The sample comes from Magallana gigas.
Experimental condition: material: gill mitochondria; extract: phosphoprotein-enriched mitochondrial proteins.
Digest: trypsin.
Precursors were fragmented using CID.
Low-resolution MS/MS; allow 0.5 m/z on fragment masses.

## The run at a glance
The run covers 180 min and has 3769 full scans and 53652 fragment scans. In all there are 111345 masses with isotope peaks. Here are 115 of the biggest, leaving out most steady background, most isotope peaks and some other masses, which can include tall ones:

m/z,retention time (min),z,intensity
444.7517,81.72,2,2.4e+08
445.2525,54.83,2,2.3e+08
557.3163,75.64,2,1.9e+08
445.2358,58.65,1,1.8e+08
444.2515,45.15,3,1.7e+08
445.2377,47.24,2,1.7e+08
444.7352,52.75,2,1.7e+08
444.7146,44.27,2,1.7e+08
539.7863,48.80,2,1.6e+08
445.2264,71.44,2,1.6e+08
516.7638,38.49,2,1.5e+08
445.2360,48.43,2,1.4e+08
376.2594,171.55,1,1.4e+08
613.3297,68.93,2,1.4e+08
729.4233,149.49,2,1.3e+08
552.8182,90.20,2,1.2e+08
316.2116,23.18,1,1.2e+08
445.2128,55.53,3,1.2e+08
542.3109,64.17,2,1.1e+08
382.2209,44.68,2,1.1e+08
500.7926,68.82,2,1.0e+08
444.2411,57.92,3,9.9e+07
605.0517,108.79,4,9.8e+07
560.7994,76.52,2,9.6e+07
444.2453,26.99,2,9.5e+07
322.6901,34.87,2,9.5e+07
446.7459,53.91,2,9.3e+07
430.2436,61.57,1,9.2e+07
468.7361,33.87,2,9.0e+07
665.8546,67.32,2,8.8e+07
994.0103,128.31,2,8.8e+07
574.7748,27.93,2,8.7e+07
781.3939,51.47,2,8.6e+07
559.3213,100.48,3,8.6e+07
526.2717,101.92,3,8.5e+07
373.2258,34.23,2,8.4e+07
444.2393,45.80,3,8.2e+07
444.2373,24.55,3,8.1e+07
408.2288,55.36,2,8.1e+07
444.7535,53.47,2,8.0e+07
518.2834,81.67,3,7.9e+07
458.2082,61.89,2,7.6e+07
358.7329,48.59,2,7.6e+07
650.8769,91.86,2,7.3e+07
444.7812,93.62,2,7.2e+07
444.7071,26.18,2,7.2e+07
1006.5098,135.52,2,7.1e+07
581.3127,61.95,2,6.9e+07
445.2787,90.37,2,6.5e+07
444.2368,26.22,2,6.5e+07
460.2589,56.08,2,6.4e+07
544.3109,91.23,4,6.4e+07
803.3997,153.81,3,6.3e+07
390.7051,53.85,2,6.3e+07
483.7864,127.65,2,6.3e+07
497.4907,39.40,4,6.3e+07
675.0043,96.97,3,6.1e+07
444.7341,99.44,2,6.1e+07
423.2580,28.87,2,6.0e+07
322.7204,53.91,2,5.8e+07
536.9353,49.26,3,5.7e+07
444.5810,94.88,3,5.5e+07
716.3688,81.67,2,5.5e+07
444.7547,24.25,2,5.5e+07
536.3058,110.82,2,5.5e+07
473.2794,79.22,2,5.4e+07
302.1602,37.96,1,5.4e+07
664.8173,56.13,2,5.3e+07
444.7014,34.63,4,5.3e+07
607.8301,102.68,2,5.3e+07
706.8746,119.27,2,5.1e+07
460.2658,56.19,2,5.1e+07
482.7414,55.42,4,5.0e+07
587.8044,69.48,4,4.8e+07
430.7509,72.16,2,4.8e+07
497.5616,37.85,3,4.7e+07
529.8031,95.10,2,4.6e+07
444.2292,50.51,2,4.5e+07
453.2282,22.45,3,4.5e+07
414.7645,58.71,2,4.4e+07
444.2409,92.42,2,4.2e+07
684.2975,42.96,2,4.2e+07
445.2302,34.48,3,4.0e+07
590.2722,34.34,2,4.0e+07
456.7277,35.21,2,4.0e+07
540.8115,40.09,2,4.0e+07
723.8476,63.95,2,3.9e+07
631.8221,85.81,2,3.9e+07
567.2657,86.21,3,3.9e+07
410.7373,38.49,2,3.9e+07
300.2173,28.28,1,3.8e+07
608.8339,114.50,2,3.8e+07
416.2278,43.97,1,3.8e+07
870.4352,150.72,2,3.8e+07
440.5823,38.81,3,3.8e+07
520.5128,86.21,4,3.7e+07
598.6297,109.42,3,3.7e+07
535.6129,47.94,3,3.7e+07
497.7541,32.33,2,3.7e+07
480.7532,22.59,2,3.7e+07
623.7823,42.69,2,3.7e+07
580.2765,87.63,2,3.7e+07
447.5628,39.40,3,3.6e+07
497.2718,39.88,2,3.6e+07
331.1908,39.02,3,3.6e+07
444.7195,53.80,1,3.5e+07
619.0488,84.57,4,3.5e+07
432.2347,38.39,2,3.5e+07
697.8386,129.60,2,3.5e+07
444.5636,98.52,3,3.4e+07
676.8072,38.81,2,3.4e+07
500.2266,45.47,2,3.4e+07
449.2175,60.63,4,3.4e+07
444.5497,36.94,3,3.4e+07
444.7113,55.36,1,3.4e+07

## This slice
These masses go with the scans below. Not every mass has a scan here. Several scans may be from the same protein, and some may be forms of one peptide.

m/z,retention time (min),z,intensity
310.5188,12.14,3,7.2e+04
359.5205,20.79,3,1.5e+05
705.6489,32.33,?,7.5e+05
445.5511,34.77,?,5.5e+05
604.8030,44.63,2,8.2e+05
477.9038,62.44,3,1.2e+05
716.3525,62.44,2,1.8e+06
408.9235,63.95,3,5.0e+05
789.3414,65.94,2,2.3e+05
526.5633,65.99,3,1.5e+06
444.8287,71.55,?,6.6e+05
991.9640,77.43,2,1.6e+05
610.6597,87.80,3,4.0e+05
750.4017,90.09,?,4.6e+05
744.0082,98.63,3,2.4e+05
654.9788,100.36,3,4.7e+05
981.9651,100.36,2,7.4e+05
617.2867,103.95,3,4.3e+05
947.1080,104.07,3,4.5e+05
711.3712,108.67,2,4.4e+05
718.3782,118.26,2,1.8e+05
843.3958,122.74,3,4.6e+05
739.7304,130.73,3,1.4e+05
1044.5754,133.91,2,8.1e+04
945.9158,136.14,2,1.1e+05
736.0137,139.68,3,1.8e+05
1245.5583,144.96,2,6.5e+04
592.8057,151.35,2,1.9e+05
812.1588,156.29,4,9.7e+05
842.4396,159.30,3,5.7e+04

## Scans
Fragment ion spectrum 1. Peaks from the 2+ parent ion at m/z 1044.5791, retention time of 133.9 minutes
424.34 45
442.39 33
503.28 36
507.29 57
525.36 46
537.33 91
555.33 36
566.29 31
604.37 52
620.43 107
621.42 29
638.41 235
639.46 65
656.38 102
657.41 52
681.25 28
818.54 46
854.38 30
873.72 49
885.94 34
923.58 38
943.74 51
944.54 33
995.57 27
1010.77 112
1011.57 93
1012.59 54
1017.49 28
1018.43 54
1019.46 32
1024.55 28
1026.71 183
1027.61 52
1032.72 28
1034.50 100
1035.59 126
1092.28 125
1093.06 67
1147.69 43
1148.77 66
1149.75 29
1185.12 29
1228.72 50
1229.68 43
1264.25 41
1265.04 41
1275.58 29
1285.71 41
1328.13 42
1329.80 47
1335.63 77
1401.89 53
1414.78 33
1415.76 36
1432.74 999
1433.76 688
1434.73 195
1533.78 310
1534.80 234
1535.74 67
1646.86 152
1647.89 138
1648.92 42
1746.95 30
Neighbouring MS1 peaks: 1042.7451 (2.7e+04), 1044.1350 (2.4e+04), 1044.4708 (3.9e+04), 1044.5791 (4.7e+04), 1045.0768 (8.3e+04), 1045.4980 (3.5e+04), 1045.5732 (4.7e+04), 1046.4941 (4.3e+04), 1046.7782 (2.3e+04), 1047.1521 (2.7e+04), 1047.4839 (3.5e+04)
Putative IDs:
1) ALGTVLTPSTLSETLTEINK, probability 0.99
Protein: Tim44-like domain-containing protein (A0A8W8IC51, Magallana gigas)
Marked peaks: 424.34 b5-H2O, 442.39 b5, 503.28 y4, 537.33 b6-H2O, 555.33 b6, 604.37 y5, 638.41 b7-H2O, 639.46 b7-H2O M+1, 656.38 b7, 657.41 b7 M+1, 818.54 y7, 923.58 b10-H2O, 1017.49 y9-NH3, 1034.50 y9, 1035.59 p-H2O(2+), 1147.69 y10, 1335.63 y12, 1414.78 y13-H2O, 1415.76 y13-NH3, 1432.74 y13, 1433.76 y13 M+1, 1533.78 y14, 1534.80 y14 M+1, 1646.86 y15, 1647.89 y15 M+1

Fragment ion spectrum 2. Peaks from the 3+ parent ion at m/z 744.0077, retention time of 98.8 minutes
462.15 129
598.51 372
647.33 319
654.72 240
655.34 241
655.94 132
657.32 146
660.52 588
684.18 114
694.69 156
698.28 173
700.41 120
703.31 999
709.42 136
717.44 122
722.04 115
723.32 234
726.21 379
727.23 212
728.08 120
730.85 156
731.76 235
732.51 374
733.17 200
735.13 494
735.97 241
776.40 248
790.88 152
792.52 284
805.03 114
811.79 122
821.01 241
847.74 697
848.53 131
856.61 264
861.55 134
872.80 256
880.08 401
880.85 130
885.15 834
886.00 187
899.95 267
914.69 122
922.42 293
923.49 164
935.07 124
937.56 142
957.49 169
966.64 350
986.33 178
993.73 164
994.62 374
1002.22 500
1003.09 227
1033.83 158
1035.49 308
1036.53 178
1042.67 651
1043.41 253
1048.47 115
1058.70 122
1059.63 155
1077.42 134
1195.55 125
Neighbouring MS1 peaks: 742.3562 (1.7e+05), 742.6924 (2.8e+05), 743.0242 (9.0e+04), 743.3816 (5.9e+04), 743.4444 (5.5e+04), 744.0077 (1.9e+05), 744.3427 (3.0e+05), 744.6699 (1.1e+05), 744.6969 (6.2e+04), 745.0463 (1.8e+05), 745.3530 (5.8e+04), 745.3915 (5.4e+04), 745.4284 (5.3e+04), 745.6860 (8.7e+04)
Putative IDs:
1) DGHPSNPDDIFLC(+71.04)TGASDGIK, probability 0.75
Protein: alanine transaminase (CGI_10016485, K1QAF3, Magallana gigas), if the peptide is right
Marked peaks: 598.51 b11(2+), 647.33 y7, 654.72 b12(2+), 792.52 b14(2+), 811.79 y15(2+) or b15-H2O(2+), 821.01 b15(2+), 856.61 b16(2+), 899.95 b17(2+), 922.42 y9, 923.49 y9 M+1, 957.49 b18(2+), 1035.49 y10, 1036.53 y10 M+1, 1042.67 b20(2+), 1048.47 b10, 1195.55 b11

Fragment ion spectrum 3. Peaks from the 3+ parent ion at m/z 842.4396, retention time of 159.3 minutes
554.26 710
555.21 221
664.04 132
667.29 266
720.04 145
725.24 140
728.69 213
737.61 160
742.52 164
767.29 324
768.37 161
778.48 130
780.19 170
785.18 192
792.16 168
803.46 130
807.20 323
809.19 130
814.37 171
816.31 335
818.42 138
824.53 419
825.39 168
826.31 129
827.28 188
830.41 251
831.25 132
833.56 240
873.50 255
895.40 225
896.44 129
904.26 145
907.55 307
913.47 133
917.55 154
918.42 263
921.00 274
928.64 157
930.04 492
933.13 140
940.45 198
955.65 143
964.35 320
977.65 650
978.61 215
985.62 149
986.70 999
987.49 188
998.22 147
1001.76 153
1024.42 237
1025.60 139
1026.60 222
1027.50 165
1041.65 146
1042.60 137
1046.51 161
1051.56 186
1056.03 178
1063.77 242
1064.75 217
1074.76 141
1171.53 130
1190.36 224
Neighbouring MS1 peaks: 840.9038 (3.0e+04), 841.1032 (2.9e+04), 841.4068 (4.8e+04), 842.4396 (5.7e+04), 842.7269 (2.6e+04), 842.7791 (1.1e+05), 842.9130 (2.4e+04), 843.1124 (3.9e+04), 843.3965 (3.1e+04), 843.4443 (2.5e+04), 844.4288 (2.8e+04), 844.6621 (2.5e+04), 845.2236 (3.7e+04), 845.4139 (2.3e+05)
Putative IDs:
1) IDNDLIDKLGTGVFEDIIPYFK, probability 0.90
Protein: a variant or close relative of Steroid 21-hydroxylase (CYP356A1, A6YRK7, Magallana gigas)
Marked peaks: 554.26 y4, 555.21 y4 M+1, 667.29 y5, 816.31 b15(2+), 873.50 b16(2+), 895.40 y7, 896.44 y7 M+1, 930.04 b17(2+), 977.65 b18-H2O(2+) or y17(2+), 986.70 b18(2+), 1024.42 y8, 1025.60 y8 M+1, 1171.53 y9, 1190.36 b21(2+)

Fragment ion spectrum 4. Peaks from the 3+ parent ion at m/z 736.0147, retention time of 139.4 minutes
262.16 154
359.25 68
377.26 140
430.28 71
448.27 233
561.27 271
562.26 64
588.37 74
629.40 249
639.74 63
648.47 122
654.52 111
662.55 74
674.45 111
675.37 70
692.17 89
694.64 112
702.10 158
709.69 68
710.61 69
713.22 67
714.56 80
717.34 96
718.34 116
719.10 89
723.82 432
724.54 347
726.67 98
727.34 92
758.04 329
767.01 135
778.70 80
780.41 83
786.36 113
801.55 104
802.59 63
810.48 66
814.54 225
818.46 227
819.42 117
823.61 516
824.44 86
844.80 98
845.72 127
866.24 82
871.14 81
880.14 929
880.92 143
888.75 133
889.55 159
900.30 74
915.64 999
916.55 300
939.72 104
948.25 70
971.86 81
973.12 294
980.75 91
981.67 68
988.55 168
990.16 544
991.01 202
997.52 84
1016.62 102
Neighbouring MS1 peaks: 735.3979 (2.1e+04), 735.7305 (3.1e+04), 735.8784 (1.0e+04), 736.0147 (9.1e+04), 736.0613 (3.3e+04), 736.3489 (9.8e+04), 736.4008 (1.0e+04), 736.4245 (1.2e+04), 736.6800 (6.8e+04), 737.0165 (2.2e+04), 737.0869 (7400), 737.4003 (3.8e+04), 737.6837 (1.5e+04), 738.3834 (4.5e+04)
Putative IDs:
1) VFEVDDHIAC(+57.02)AMSGLIADSR, probability 0.99
Protein: Proteasome subunit alpha type (A0A8W8LRN8, Magallana gigas)
Marked peaks: 262.16 y2, 377.26 y3, 430.28 y4-H2O, 448.27 y4, 561.27 y5, 629.40 b11(2+), 674.45 y6, 758.04 b14-H2O(2+), 767.01 b14(2+), 818.46 y8, 819.42 y8 M+1, 823.61 b15(2+), 871.14 b16-H2O(2+), 880.14 b16(2+), 915.64 b17(2+), 973.12 b18(2+), 980.75 y18(2+), 1016.62 b19(2+)

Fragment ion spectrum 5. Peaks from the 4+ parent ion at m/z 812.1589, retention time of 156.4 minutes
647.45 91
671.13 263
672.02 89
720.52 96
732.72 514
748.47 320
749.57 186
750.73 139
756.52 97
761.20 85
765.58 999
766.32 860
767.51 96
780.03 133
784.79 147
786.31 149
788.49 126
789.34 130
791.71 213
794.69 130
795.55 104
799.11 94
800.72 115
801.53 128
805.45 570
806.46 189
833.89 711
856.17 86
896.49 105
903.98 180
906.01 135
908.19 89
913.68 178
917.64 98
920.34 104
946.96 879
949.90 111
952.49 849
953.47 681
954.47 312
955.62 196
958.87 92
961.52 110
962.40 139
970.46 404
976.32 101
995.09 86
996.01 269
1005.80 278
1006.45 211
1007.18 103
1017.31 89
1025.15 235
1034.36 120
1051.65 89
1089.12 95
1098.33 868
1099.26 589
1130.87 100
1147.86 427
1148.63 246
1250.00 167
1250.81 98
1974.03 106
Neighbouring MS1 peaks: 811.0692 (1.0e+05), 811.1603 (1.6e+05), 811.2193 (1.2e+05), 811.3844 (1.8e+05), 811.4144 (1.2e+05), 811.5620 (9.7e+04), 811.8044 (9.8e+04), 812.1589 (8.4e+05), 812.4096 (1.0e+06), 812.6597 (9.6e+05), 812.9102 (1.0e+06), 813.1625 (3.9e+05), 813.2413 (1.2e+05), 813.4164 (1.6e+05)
Putative IDs:
1) GLASTLGEKEDHIMVEDLAGQVFGPLEFSR, probability 0.90
Protein: NAD(P)H oxidase (H2O2-forming) (A0A8W8MSM9, Magallana gigas)
Marked peaks: 732.72 b21(3+), 748.47 y6, 749.57 y6 M+1, 765.58 b22(3+), 788.49 y7-NH3, 791.71 b15(2+), 805.45 y7, 806.46 y7 M+1, 833.89 b24(3+) or y22-H2O(3+), 856.17 b16(2+), 913.68 b17(2+), 946.96 b27(3+), 952.49 y8, 970.46 b18(2+), 1005.80 b19(2+), 1034.36 b20(2+), 1051.65 y9, 1089.12 b21-H2O(2+), 1098.33 b21(2+), 1130.87 y20(2+), 1147.86 b22(2+), 1250.00 b24(2+) or y22-H2O(2+)

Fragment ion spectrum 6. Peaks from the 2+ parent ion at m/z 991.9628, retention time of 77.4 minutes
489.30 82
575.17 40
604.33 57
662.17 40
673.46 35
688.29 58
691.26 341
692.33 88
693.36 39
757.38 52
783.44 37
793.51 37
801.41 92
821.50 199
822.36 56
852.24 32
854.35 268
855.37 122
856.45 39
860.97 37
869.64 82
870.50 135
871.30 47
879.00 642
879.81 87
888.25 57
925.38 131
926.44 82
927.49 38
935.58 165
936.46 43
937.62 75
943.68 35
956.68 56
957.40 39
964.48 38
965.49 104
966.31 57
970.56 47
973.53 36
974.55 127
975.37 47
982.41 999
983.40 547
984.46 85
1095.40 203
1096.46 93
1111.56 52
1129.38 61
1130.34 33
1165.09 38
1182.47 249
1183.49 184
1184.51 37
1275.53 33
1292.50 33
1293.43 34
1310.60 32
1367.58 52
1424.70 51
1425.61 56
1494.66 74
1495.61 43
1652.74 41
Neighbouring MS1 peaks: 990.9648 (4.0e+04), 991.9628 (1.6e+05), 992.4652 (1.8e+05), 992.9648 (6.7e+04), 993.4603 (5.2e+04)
Putative IDs:
1) ILN(+0.98)GC(+57.02)GGQSIGAYSDSAGVR, probability 0.95
Protein: alanine transaminase (CGI_10016485, K1QAF3, Magallana gigas)
Marked peaks: 489.30 y5, 604.33 y6, 691.26 y7, 692.33 y7 M+1, 783.44 b8-H2O, 801.41 b8, 821.50 y17(2+), 854.35 y8, 855.37 y8 M+1, 879.00 y18(2+), 888.25 b9, 925.38 y9, 926.44 y9 M+1, 935.58 y19(2+), 964.48 y10-H2O, 965.49 y10-NH3, 966.31 y10-NH3 M+1, 973.53 a10, 982.41 y10, 1095.40 y11, 1096.46 y11 M+1, 1111.56 b12-H2O, 1129.38 b12, 1130.34 b12 M+1, 1182.47 y12, 1183.49 y12 M+1, 1275.53 b13-NH3, 1310.60 y13, 1367.58 y14, 1424.70 y15, 1425.61 y15 M+1, 1494.66 b15, 1495.61 b15 M+1, 1652.74 b17

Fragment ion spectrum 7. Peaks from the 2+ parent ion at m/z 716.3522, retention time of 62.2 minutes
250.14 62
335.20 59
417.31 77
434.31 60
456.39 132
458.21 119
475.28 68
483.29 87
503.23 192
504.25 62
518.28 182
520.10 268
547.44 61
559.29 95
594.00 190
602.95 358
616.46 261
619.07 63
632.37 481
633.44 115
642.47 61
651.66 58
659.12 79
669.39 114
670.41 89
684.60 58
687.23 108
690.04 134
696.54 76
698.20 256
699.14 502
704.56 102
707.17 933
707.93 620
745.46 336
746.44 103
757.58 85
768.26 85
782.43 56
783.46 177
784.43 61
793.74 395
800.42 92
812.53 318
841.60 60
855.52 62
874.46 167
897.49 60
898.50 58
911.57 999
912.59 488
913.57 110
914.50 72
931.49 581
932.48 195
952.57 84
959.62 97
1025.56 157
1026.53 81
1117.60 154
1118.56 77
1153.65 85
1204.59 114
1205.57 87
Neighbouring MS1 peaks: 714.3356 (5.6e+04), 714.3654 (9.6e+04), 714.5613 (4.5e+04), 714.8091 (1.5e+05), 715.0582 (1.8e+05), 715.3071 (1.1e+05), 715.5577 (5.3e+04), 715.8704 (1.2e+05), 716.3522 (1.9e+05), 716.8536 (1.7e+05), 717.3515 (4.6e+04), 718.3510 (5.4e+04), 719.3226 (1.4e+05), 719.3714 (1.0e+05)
Putative IDs:
1) LNSWGEINTQNR, probability 0.99
Protein: NAD(P)H oxidase (H2O2-forming) (A0A8W8MSM9, Magallana gigas)
Marked peaks: 417.31 y3, 483.29 b4-H2O, 518.28 y4, 559.29 y9(2+), 594.00 y10-H2O(2+), 602.95 y10(2+), 632.37 y5, 633.44 y5 M+1, 669.39 b6-H2O, 687.23 b6, 707.17 p-H2O(2+), 745.46 y6, 746.44 y6 M+1, 782.43 b7-H2O, 783.46 b7-NH3, 784.43 b7-NH3 M+1, 800.42 b7, 874.46 y7, 897.49 b8-NH3, 931.49 y8, 932.48 y8 M+1, 1117.60 y9, 1118.56 y9 M+1, 1204.59 y10, 1205.57 y10 M+1

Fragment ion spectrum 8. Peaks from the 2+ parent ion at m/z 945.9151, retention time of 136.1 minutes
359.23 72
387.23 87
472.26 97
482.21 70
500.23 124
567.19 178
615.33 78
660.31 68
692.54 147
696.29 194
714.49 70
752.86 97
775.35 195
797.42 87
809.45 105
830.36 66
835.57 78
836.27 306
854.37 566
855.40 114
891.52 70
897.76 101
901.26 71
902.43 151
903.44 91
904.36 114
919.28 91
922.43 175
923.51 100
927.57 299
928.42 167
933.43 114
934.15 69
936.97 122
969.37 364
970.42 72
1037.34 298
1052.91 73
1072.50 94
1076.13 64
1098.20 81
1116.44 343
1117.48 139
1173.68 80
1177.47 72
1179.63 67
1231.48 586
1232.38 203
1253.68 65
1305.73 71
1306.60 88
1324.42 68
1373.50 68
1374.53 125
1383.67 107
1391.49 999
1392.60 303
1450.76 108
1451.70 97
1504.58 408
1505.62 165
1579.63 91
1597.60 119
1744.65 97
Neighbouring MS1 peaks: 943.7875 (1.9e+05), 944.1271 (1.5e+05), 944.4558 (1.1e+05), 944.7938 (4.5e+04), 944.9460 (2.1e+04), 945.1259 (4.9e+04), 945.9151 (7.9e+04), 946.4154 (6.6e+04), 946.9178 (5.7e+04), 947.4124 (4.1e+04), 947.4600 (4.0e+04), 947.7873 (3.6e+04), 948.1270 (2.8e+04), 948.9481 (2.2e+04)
Putative IDs:
1) TGDILC(+57.02)DFDGTEC(+57.02)IFK, probability 0.99
Protein: Metalloendopeptidase (CGI_10025876, K1QWK6, Magallana gigas)
Marked peaks: 359.23 a4, 387.23 b4, 472.26 a5, 482.21 b5-H2O, 500.23 b5, 567.19 y4, 660.31 b6, 696.29 y5, 752.86 y12(2+), 775.35 b7, 797.42 y6, 809.45 y13(2+), 836.27 y7-H2O, 854.37 y7, 855.40 y7 M+1, 904.36 b8-H2O, 922.43 b8, 923.51 b8 M+1, 936.97 p-H2O(2+), 969.37 y8, 970.42 y8 M+1, 1037.34 b9, 1116.44 y9, 1117.48 y9 M+1, 1177.47 b11-H2O, 1231.48 y10, 1232.38 y10 M+1, 1324.42 b12, 1373.50 y11-H2O, 1374.53 y11-NH3, 1391.49 y11, 1392.60 y11 M+1, 1504.58 y12, 1505.62 y12 M+1, 1579.63 b14-H2O, 1597.60 b14, 1744.65 b15

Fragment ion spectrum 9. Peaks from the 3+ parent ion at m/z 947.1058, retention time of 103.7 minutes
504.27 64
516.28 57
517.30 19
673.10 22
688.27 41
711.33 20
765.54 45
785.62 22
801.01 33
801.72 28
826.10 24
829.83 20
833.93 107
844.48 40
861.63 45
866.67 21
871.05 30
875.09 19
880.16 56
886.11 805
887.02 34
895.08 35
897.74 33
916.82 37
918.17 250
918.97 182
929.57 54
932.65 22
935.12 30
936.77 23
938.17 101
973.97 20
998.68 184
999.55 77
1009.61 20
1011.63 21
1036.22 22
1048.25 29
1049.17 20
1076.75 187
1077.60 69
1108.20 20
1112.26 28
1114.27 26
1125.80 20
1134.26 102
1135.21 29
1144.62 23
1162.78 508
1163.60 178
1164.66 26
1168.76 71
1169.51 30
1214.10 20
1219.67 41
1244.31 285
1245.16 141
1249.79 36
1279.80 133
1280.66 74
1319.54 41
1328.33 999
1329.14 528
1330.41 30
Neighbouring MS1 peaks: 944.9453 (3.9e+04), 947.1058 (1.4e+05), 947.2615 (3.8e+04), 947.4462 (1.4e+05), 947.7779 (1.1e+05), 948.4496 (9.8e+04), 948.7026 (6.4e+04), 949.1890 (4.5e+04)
Putative IDs:
1) SPPAYGDGVYTMAGQNRPNPFDISER, probability 0.99
Protein: NAD(P)H oxidase (H2O2-forming) (A0A8W8MSM9, Magallana gigas)
Marked peaks: 504.27 y4, 516.28 b5, 517.30 b5 M+1, 688.27 b7, 765.54 y13(2+), 801.01 y14(2+), 844.48 b9, 886.11 y24(3+), 918.17 y25(3+), 998.68 y17(2+), 1048.25 y18(2+), 1076.75 y19(2+), 1134.26 y20(2+), 1162.78 y21(2+), 1168.76 b22(2+), 1244.31 y22(2+), 1279.80 y23(2+), 1328.33 y24(2+)

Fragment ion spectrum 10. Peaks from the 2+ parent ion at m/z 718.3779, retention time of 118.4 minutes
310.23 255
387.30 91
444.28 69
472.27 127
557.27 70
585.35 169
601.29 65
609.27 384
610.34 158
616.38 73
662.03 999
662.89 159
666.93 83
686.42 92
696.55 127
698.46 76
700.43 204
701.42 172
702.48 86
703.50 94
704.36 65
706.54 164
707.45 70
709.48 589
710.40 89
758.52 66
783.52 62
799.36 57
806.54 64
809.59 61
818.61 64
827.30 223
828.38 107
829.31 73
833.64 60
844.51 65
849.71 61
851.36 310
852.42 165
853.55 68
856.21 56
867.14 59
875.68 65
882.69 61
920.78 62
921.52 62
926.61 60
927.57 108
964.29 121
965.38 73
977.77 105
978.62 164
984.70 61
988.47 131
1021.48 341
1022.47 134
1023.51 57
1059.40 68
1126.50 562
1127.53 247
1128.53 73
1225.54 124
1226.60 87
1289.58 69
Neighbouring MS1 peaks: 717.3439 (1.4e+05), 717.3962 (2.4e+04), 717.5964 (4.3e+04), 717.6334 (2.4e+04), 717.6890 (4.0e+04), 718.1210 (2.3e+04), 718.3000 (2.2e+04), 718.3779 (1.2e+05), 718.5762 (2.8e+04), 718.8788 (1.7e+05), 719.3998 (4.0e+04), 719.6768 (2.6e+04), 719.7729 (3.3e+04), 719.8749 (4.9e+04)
Putative IDs: no reliable match

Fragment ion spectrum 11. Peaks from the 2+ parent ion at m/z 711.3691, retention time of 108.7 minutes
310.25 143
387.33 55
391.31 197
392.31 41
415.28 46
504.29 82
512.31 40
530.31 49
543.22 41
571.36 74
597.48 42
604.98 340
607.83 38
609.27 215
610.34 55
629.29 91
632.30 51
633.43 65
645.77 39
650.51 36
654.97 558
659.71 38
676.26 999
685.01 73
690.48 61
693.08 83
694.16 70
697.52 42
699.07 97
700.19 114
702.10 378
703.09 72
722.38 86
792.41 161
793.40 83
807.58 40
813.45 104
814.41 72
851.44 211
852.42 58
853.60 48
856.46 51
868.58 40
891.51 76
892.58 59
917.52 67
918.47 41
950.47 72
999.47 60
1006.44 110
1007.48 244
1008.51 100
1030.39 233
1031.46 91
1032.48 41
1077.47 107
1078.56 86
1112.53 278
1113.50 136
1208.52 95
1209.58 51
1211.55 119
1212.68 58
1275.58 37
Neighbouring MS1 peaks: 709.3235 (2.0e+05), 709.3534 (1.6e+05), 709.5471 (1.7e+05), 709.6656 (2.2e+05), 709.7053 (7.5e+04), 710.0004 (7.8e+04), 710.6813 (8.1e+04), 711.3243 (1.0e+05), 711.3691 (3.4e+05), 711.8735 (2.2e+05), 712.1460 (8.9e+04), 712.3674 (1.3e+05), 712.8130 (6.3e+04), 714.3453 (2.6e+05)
Putative IDs:
1) LPGFGVELPSDYK, probability 0.99
Protein: Steroid 21-hydroxylase (CYP356A1, A6YRK7, Magallana gigas)
Marked peaks: 310.25 y2, 387.33 a4, 415.28 b4, 504.29 y9(2+), 512.31 y4, 571.36 b6, 609.27 y5, 610.34 y5 M+1, 654.97 y12(2+), 702.10 p-H2O(2+), 722.38 y6, 813.45 b8, 851.44 y7, 852.42 y7 M+1, 950.47 y8, 1007.48 y9, 1008.51 y9 M+1, 1112.53 b11, 1113.50 b11 M+1, 1211.55 y11, 1212.68 y11 M+1, 1275.58 b12

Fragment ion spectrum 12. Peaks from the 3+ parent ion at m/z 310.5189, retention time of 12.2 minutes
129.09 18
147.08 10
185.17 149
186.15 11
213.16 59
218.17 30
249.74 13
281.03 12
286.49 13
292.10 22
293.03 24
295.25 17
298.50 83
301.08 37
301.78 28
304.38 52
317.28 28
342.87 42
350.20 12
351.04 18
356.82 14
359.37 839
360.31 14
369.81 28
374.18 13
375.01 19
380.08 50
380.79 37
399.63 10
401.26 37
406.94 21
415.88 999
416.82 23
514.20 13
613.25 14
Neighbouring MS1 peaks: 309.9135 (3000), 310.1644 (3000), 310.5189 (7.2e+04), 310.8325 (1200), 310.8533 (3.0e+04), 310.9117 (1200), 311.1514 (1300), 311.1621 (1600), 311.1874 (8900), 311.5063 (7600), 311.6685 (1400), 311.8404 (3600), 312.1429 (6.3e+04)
Putative IDs:
1) VIREDVAK, probability 0.99
Protein: alanine transaminase (CGI_10016485, K1QAF3, Magallana gigas)
Marked peaks: 185.17 a2 or b3(2+), 213.16 b2, 218.17 y2, 298.50 b5-H2O(2+), 317.28 y3, 359.37 y6(2+), 415.88 y7(2+)

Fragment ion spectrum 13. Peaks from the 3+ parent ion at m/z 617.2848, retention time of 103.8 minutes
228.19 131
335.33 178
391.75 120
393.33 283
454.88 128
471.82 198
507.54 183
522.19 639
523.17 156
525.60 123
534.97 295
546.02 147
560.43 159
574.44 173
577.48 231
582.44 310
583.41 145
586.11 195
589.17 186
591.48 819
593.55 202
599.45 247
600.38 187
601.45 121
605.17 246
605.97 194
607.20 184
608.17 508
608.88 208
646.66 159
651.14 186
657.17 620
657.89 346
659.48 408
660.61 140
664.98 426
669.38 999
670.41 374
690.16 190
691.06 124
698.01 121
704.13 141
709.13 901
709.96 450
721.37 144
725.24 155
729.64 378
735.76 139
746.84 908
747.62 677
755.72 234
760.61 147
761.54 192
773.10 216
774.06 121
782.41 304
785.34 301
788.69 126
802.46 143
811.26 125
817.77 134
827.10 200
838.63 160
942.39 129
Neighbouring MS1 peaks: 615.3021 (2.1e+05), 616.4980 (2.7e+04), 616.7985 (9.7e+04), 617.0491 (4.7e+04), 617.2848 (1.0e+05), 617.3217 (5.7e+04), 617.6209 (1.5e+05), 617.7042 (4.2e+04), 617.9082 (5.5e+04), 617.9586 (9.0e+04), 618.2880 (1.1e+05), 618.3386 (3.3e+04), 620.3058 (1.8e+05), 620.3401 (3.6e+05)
Putative IDs:
1) SKLDYTEAC(+57.02)LFESMR, probability 0.99
Protein: Steroid 21-hydroxylase (CYP356A1, A6YRK7, Magallana gigas)
Marked peaks: 335.33 y5(2+), 393.33 y3, 454.88 b8(2+), 471.82 y7(2+), 507.54 y8(2+), 522.19 y4, 523.17 y4 M+1, 534.97 b9(2+), 591.48 b10(2+), 664.98 b11(2+), 669.38 y5, 670.41 y5 M+1, 704.13 y11(2+), 729.64 b12(2+), 761.54 y12(2+), 773.10 b13(2+), 782.41 y6, 838.63 b14(2+), 942.39 y7

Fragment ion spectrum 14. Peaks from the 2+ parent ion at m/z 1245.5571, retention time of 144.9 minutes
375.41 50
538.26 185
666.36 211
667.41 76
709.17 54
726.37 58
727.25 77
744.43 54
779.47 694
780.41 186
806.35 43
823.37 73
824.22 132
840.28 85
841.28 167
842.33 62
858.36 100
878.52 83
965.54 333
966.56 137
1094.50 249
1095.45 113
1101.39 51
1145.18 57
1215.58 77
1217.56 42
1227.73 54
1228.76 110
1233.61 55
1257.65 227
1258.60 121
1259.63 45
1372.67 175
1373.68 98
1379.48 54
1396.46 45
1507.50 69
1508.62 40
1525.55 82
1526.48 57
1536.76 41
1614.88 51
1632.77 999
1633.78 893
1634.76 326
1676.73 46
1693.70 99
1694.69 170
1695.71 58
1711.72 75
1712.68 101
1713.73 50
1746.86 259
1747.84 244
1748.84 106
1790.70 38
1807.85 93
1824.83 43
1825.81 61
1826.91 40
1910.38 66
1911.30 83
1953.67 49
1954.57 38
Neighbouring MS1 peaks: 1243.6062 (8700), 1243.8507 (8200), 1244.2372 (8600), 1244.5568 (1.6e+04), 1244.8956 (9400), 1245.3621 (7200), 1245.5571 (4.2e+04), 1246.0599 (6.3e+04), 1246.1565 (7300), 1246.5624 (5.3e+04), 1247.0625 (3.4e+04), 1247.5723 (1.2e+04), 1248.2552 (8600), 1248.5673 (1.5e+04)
Putative IDs:
1) SNTYDYNPYDYESVLQYSLR, probability 0.99
Protein: a variant or close relative of Metalloendopeptidase (CGI_10025876, K1QWK6, Magallana gigas)
Marked peaks: 375.41 y3, 538.26 y4, 666.36 y5, 667.41 y5 M+1, 726.37 b6-H2O, 727.25 b6-NH3, 744.43 b6, 779.47 y6, 780.41 y6 M+1, 840.28 b7-H2O, 841.28 b7-NH3, 842.33 b7-NH3 M+1, 858.36 b7, 878.52 y7, 965.54 y8, 966.56 y8 M+1, 1094.50 y9 or y17(2+), 1101.39 b9-NH3, 1145.18 y18(2+), 1215.58 b10-H2O, 1233.61 b10, 1257.65 y10, 1258.60 y10 M+1, 1372.67 y11, 1373.68 y11 M+1, 1379.48 b11-NH3, 1396.46 b11, 1507.50 b12-H2O, 1525.55 b12, 1526.48 b12 M+1, 1614.88 y13-H2O, 1632.77 y13, 1633.78 y13 M+1, 1693.70 b14-H2O, 1694.69 b14-NH3, 1695.71 b14-NH3 M+1, 1711.72 b14, 1746.86 y14, 1747.84 y14 M+1, 1807.85 b15-NH3, 1824.83 b15

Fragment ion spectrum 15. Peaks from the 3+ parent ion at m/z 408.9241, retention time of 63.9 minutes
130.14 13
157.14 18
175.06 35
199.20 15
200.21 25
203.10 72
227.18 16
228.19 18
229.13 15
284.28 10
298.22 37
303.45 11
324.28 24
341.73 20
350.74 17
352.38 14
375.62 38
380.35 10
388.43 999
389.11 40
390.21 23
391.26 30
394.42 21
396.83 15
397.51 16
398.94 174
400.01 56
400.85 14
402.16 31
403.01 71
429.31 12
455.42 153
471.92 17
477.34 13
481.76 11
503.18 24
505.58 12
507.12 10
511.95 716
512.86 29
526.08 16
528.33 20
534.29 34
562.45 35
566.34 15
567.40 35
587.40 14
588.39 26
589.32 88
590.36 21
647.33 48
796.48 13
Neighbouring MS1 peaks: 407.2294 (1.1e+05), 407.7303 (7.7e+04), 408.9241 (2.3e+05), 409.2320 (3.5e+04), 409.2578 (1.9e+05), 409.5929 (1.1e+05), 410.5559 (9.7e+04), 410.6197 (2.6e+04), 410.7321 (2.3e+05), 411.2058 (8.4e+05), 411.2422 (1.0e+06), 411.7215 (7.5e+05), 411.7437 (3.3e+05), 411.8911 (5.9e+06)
Putative IDs:
1) TTILPPVDKLK, probability 0.99
Protein: alanine transaminase (CGI_10016485, K1QAF3, Magallana gigas)
Marked peaks: 175.06 a2, 203.10 b2, 388.43 y3, 398.94 y7(2+), 455.42 y8(2+), 511.95 y9(2+), 562.45 y10(2+)

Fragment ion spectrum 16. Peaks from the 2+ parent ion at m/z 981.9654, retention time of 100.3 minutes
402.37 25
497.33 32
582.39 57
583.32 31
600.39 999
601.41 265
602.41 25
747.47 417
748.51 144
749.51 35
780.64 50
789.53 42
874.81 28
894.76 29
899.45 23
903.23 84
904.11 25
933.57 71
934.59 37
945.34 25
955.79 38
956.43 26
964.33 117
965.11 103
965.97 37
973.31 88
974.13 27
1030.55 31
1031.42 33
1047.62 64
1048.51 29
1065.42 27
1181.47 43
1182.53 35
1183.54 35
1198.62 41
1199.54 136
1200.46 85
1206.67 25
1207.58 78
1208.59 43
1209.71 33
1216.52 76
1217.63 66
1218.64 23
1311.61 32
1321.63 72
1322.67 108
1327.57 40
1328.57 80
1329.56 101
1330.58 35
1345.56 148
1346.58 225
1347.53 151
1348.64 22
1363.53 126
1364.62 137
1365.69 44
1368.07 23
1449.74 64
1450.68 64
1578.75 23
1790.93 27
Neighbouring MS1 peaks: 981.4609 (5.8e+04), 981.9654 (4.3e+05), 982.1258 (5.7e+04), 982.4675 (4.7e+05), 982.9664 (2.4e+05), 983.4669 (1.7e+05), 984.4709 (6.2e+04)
Putative IDs:
1) GTGGLQQNC(+57.02)NWFPTNLR, probability 0.99
Protein: NAD(P)H oxidase (H2O2-forming) (A0A8W8MSM9, Magallana gigas)
Marked peaks: 402.37 y3, 497.33 b6-NH3, 582.39 y5-H2O, 600.39 y5, 601.41 y5 M+1, 747.47 y6, 748.51 y6 M+1, 789.53 y12(2+), 899.45 b9-NH3, 903.23 y15(2+), 933.57 y7, 934.59 y7 M+1, 973.31 p-H2O(2+), 1047.62 y8, 1048.51 y8 M+1, 1198.62 b11-H2O, 1199.54 b11-NH3, 1200.46 b11-NH3 M+1, 1207.58 y9, 1208.59 y9 M+1, 1216.52 b11, 1217.63 b11 M+1, 1321.63 y10, 1345.56 b12-H2O, 1346.58 b12-NH3, 1347.53 b12-NH3 M+1, 1363.53 b12, 1449.74 y11, 1450.68 y11 M+1

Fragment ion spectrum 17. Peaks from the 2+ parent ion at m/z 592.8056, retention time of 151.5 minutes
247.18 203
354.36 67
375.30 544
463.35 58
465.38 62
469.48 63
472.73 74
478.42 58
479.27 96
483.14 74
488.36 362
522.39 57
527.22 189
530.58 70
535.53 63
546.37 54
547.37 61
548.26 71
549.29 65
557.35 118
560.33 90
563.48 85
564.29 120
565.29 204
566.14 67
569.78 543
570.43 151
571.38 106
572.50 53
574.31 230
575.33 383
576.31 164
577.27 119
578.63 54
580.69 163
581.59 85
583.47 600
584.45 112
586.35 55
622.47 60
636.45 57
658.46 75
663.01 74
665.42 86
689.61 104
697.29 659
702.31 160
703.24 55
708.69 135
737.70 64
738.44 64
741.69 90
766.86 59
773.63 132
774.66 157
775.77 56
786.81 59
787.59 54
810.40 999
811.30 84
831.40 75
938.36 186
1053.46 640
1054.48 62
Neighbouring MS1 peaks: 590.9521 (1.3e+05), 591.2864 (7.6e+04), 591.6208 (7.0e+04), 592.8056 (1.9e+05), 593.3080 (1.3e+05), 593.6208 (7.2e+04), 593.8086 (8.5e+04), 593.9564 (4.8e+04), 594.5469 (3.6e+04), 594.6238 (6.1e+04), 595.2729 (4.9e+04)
Putative IDs:
1) (-17.03)-QELEDVIKDI, probability 0.99
Protein: Proteasome subunit alpha type (A0A8W8LRN8, Magallana gigas)
Marked peaks: 247.18 y2, 354.36 b3, 375.30 y3, 465.38 b4-H2O, 472.73 y8(2+), 483.14 b4, 488.36 y4, 527.22 b9(2+), 583.47 p-H2O(2+), 697.29 b6, 702.31 y6, 703.24 y6 M+1, 810.40 b7, 811.30 b7 M+1, 831.40 y7, 938.36 b8, 1053.46 b9, 1054.48 b9 M+1

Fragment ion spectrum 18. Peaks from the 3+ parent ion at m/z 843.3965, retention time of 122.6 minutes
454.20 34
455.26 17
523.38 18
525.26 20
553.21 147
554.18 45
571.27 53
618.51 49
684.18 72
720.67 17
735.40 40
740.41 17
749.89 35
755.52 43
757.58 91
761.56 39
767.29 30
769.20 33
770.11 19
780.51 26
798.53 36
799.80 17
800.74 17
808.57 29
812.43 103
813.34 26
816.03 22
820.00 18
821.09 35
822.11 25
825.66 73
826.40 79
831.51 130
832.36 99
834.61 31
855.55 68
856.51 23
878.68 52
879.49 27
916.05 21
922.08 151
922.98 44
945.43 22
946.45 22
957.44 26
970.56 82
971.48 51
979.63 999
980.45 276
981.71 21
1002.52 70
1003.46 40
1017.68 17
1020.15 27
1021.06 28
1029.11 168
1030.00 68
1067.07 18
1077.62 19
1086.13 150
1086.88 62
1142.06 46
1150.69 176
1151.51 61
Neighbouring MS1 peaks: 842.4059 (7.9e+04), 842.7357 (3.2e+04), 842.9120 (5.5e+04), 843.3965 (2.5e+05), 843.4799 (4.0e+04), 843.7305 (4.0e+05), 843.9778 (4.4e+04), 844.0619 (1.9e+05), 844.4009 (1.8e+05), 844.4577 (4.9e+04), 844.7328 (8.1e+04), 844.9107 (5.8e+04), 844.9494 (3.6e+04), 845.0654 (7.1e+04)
Putative IDs:
1) EVENVDSNQFMDTHIFVTQFK, probability 0.99
Protein: NAD(P)H oxidase (H2O2-forming) (A0A8W8MSM9, Magallana gigas)
Marked peaks: 454.20 b4-H2O, 553.21 b5-H2O, 571.27 b5, 618.51 y10(2+), 757.58 y12(2+), 812.43 y13-H2O(2+), 922.08 y15(2+), 970.56 y16-H2O(2+), 979.63 y16(2+), 1029.11 y17(2+), 1086.13 y18(2+), 1150.69 y19(2+)

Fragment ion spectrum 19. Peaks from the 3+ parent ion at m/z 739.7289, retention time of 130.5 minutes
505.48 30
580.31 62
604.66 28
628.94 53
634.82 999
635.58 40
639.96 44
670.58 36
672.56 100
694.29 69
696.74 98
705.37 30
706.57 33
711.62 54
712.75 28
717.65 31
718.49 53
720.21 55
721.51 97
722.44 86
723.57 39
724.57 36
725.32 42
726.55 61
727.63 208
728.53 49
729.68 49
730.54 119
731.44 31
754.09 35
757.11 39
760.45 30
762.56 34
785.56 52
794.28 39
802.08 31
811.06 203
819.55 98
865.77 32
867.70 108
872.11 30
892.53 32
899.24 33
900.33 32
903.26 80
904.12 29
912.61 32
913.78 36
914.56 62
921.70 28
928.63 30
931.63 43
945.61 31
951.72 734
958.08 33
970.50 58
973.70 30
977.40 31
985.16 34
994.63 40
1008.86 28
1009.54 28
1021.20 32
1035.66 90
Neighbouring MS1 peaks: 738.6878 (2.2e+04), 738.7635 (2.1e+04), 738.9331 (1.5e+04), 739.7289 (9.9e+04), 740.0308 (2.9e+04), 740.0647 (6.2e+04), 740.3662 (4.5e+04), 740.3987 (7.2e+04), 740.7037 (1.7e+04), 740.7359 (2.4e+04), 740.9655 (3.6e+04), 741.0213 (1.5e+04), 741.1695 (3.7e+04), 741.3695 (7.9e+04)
Putative IDs:
1) DSLPAIND(+14.02)VRLPFANPPNPR, probability 0.45
2) DSLPAINDVR(+14.02)LPFANPPNPR, probability 0.40
Same sequence; the site is what is uncertain.
Protein: NAD(P)H oxidase (H2O2-forming) (A0A8W8MSM9, Magallana gigas)
Marked peaks, assuming the first: 580.31 y5, 634.82 y17(3+), 672.56 y18(3+), 819.55 b15(2+), 867.70 y15(2+), 912.61 y8, 951.72 y17(2+), 1009.54 y9

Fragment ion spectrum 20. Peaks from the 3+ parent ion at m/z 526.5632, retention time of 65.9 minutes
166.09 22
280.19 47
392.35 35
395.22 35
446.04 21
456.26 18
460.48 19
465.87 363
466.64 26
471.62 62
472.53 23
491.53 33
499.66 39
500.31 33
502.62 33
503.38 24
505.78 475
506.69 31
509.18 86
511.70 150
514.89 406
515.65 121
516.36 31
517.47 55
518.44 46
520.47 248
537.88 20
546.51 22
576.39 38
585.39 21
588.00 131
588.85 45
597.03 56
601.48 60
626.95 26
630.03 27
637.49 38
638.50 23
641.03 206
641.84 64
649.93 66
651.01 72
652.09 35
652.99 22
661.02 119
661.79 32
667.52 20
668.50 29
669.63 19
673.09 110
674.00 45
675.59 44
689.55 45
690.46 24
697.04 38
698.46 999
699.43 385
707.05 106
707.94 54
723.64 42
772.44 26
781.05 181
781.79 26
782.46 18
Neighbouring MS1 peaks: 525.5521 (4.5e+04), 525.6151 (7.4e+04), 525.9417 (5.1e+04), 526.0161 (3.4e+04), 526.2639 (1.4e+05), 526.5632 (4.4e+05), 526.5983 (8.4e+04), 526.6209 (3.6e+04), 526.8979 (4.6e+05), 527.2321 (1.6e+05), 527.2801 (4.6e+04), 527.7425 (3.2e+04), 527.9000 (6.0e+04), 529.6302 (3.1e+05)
Putative IDs:
1) QEGATFNHHFENF, probability 0.95
Protein: NAD(P)H oxidase (H2O2-forming) (A0A8W8MSM9, Magallana gigas)
Marked peaks: 166.09 y1, 280.19 y2, 511.70 b9(2+), 520.47 p-H2O(3+), 588.00 y9-H2O(2+), 641.03 b11-H2O(2+), 661.02 y11(2+), 707.05 b12(2+)

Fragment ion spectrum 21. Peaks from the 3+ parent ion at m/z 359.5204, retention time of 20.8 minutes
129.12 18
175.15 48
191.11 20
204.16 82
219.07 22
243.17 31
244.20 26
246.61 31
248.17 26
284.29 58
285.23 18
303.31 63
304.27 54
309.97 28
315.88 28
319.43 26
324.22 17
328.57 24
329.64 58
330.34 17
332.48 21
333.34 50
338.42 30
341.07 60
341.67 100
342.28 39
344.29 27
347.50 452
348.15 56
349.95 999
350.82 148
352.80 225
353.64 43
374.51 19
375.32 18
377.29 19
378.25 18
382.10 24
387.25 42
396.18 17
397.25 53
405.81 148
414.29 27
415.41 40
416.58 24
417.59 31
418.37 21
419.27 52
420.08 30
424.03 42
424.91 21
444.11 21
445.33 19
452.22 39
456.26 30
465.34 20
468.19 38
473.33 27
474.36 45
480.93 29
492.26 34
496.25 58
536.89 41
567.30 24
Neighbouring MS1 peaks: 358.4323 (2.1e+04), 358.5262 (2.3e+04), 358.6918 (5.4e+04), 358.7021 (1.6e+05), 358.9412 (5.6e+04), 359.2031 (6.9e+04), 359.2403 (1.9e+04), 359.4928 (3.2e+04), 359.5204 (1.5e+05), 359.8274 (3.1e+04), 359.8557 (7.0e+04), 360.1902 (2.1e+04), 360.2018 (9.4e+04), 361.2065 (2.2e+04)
Putative IDs:
1) EIKVDDETK, probability 0.99
Protein: Tim44-like domain-containing protein (A0A8W8IC51, Magallana gigas)
Marked peaks: 243.17 b2, 248.17 y2, 341.67 b6-H2O(2+), 492.26 y4

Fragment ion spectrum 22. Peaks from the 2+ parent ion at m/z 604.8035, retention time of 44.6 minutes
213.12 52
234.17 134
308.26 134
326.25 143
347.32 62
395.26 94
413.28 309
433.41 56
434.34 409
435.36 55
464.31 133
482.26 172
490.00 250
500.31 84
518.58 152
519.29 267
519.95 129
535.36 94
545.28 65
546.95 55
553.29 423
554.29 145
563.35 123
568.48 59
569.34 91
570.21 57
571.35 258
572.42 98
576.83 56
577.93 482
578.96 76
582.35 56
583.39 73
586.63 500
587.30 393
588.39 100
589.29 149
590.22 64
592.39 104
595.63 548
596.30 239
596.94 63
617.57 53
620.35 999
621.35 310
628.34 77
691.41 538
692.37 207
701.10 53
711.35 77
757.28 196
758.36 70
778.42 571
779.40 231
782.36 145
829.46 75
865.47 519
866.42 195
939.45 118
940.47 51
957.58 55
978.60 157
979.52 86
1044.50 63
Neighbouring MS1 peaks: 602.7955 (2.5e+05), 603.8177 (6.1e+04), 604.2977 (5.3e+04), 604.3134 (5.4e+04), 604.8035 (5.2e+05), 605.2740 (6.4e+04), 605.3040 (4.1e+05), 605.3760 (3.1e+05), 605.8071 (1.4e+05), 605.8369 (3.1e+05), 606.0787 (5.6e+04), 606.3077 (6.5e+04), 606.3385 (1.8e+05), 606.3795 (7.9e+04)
Putative IDs:
1) ETLSSAGESLSK, probability 0.99
Protein: Tim44-like domain-containing protein (A0A8W8IC51, Magallana gigas)
Marked peaks: 213.12 b2-H2O, 234.17 y2, 326.25 b3-H2O, 347.32 y3, 413.28 b4-H2O, 433.41 y9(2+), 434.34 y4, 435.36 y4 M+1, 490.00 y10(2+), 500.31 b5-H2O, 545.28 y5-H2O, 563.35 y5, 571.35 b6-H2O, 572.42 b6-H2O M+1, 589.29 b6, 590.22 b6 M+1, 595.63 p-H2O(2+), 620.35 y6, 621.35 y6 M+1, 628.34 b7-H2O, 691.41 y7, 692.37 y7 M+1, 757.28 b8-H2O, 778.42 y8, 779.40 y8 M+1, 865.47 y9, 866.42 y9 M+1, 957.58 b10-H2O, 978.60 y10, 979.52 y10 M+1, 1044.50 b11-H2O

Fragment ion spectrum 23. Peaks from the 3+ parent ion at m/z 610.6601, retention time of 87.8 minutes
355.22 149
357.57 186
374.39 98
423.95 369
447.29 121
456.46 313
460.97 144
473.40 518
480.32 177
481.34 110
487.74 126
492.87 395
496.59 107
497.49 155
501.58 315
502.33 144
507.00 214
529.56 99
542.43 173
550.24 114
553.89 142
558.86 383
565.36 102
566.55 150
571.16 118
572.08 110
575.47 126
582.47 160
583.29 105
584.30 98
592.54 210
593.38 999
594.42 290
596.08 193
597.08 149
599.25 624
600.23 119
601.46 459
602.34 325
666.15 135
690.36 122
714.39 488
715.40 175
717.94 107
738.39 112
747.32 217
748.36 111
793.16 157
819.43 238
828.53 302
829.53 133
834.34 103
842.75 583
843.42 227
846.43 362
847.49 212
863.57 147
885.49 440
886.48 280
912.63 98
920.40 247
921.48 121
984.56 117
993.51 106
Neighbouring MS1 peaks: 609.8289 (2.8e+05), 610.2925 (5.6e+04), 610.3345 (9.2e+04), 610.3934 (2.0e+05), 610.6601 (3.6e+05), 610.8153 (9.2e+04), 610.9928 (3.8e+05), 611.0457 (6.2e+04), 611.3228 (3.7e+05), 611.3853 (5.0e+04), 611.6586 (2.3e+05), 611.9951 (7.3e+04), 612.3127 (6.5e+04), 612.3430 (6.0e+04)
Putative IDs:
1) DFKQEVVVGNPEEIVK, probability 0.90
Protein: Tim44-like domain-containing protein (A0A8W8IC51, Magallana gigas)
Marked peaks: 374.39 b6(2+), 423.95 b7(2+), 473.40 b8(2+), 492.87 y9(2+), 501.58 b9(2+), 542.43 y10(2+), 558.86 b10(2+), 714.39 y6, 715.40 y6 M+1, 747.32 b6, 748.36 b6 M+1, 793.16 b14(2+), 828.53 y7, 829.53 y7 M+1, 842.75 b15(2+), 846.43 b7, 847.49 b7 M+1, 885.49 y8, 886.48 y8 M+1, 984.56 y9

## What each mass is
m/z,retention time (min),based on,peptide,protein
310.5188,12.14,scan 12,VIREDVAK,alanine transaminase (K1QAF3)
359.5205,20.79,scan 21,EIKVDDETK,Tim44-like domain-containing protein (A0A8W8IC51)
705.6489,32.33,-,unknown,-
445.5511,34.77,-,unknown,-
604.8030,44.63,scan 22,ETLSSAGESLSK,Tim44-like domain-containing protein (A0A8W8IC51)
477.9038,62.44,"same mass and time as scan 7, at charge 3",LNSWGEINTQNR,NAD(P)H oxidase (H2O2-forming) (A0A8W8MSM9)
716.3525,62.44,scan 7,LNSWGEINTQNR,NAD(P)H oxidase (H2O2-forming) (A0A8W8MSM9)
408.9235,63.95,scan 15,TTILPPVDKLK,alanine transaminase (K1QAF3)
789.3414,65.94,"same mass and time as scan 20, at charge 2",QEGATFNHHFENF,NAD(P)H oxidase (H2O2-forming) (A0A8W8MSM9)
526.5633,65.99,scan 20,QEGATFNHHFENF,NAD(P)H oxidase (H2O2-forming) (A0A8W8MSM9)
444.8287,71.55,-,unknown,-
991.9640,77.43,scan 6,ILN(+0.98)GC(+57.02)GGQSIGAYSDSAGVR,alanine transaminase (K1QAF3)
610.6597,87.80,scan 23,DFKQEVVVGNPEEIVK,Tim44-like domain-containing protein (A0A8W8IC51)
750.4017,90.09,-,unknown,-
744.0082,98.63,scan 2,DGHPSNPDDIFLC(+71.04)TGASDGIK (uncertain),"alanine transaminase (K1QAF3), if the peptide is right"
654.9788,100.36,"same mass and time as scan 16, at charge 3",GTGGLQQNC(+57.02)NWFPTNLR,NAD(P)H oxidase (H2O2-forming) (A0A8W8MSM9)
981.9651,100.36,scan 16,GTGGLQQNC(+57.02)NWFPTNLR,NAD(P)H oxidase (H2O2-forming) (A0A8W8MSM9)
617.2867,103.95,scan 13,SKLDYTEAC(+57.02)LFESMR,CYP356A1
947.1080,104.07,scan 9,SPPAYGDGVYTMAGQNRPNPFDISER,NAD(P)H oxidase (H2O2-forming) (A0A8W8MSM9)
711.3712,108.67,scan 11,LPGFGVELPSDYK,CYP356A1
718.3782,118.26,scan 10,unknown,-
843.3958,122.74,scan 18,EVENVDSNQFMDTHIFVTQFK,NAD(P)H oxidase (H2O2-forming) (A0A8W8MSM9)
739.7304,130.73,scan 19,DSLPAIND(+14.02)VRLPFANPPNPR (site uncertain),NAD(P)H oxidase (H2O2-forming) (A0A8W8MSM9)
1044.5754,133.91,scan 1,ALGTVLTPSTLSETLTEINK,Tim44-like domain-containing protein (A0A8W8IC51)
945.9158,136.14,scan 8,TGDILC(+57.02)DFDGTEC(+57.02)IFK,Metalloendopeptidase (K1QWK6)
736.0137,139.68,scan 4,VFEVDDHIAC(+57.02)AMSGLIADSR,Proteasome subunit alpha type (A0A8W8LRN8)
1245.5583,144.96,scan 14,SNTYDYNPYDYESVLQYSLR,a variant or close relative of Metalloendopeptidase (K1QWK6)
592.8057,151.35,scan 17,(-17.03)-QELEDVIKDI,Proteasome subunit alpha type (A0A8W8LRN8)
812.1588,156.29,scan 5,GLASTLGEKEDHIMVEDLAGQVFGPLEFSR,NAD(P)H oxidase (H2O2-forming) (A0A8W8MSM9)
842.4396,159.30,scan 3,IDNDLIDKLGTGVFEDIIPYFK,a variant or close relative of CYP356A1

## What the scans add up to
- Scans 1, 21, 22 and 23: 4 peptides of Tim44-like domain-containing protein (A0A8W8IC51, Magallana gigas). These scans cover residues 173-184, 234-242, 297-316 and 395-410 of its 447 residues.
- Scans 3, 11 and 13: 3 peptides of Steroid 21-hydroxylase (CYP356A1, A6YRK7, Magallana gigas) or of its close relatives.
- Scans 4 and 17: 2 peptides of Proteasome subunit alpha type (A0A8W8LRN8, Magallana gigas). These scans cover residues 67-86 and 232-241 of its 241 residues.
- Scans 5, 7, 9, 16, 18, 19 and 20: 7 peptides of NAD(P)H oxidase (H2O2-forming) (A0A8W8MSM9, Magallana gigas). These scans cover residues 55-80, 214-233, 393-409, 444-473, 504-515, 1514-1534 and 1615-1627 of its 1627 residues.
- Scans 6, 12 and 15: 3 peptides of alanine transaminase (CGI_10016485, K1QAF3, Magallana gigas). These scans cover residues 108-135 and 464-474 of its 492 residues. Scan 2 may belong here too.
- Scans 8 and 14: 2 peptides of Metalloendopeptidase (CGI_10025876, K1QWK6, Magallana gigas) or of its close relatives.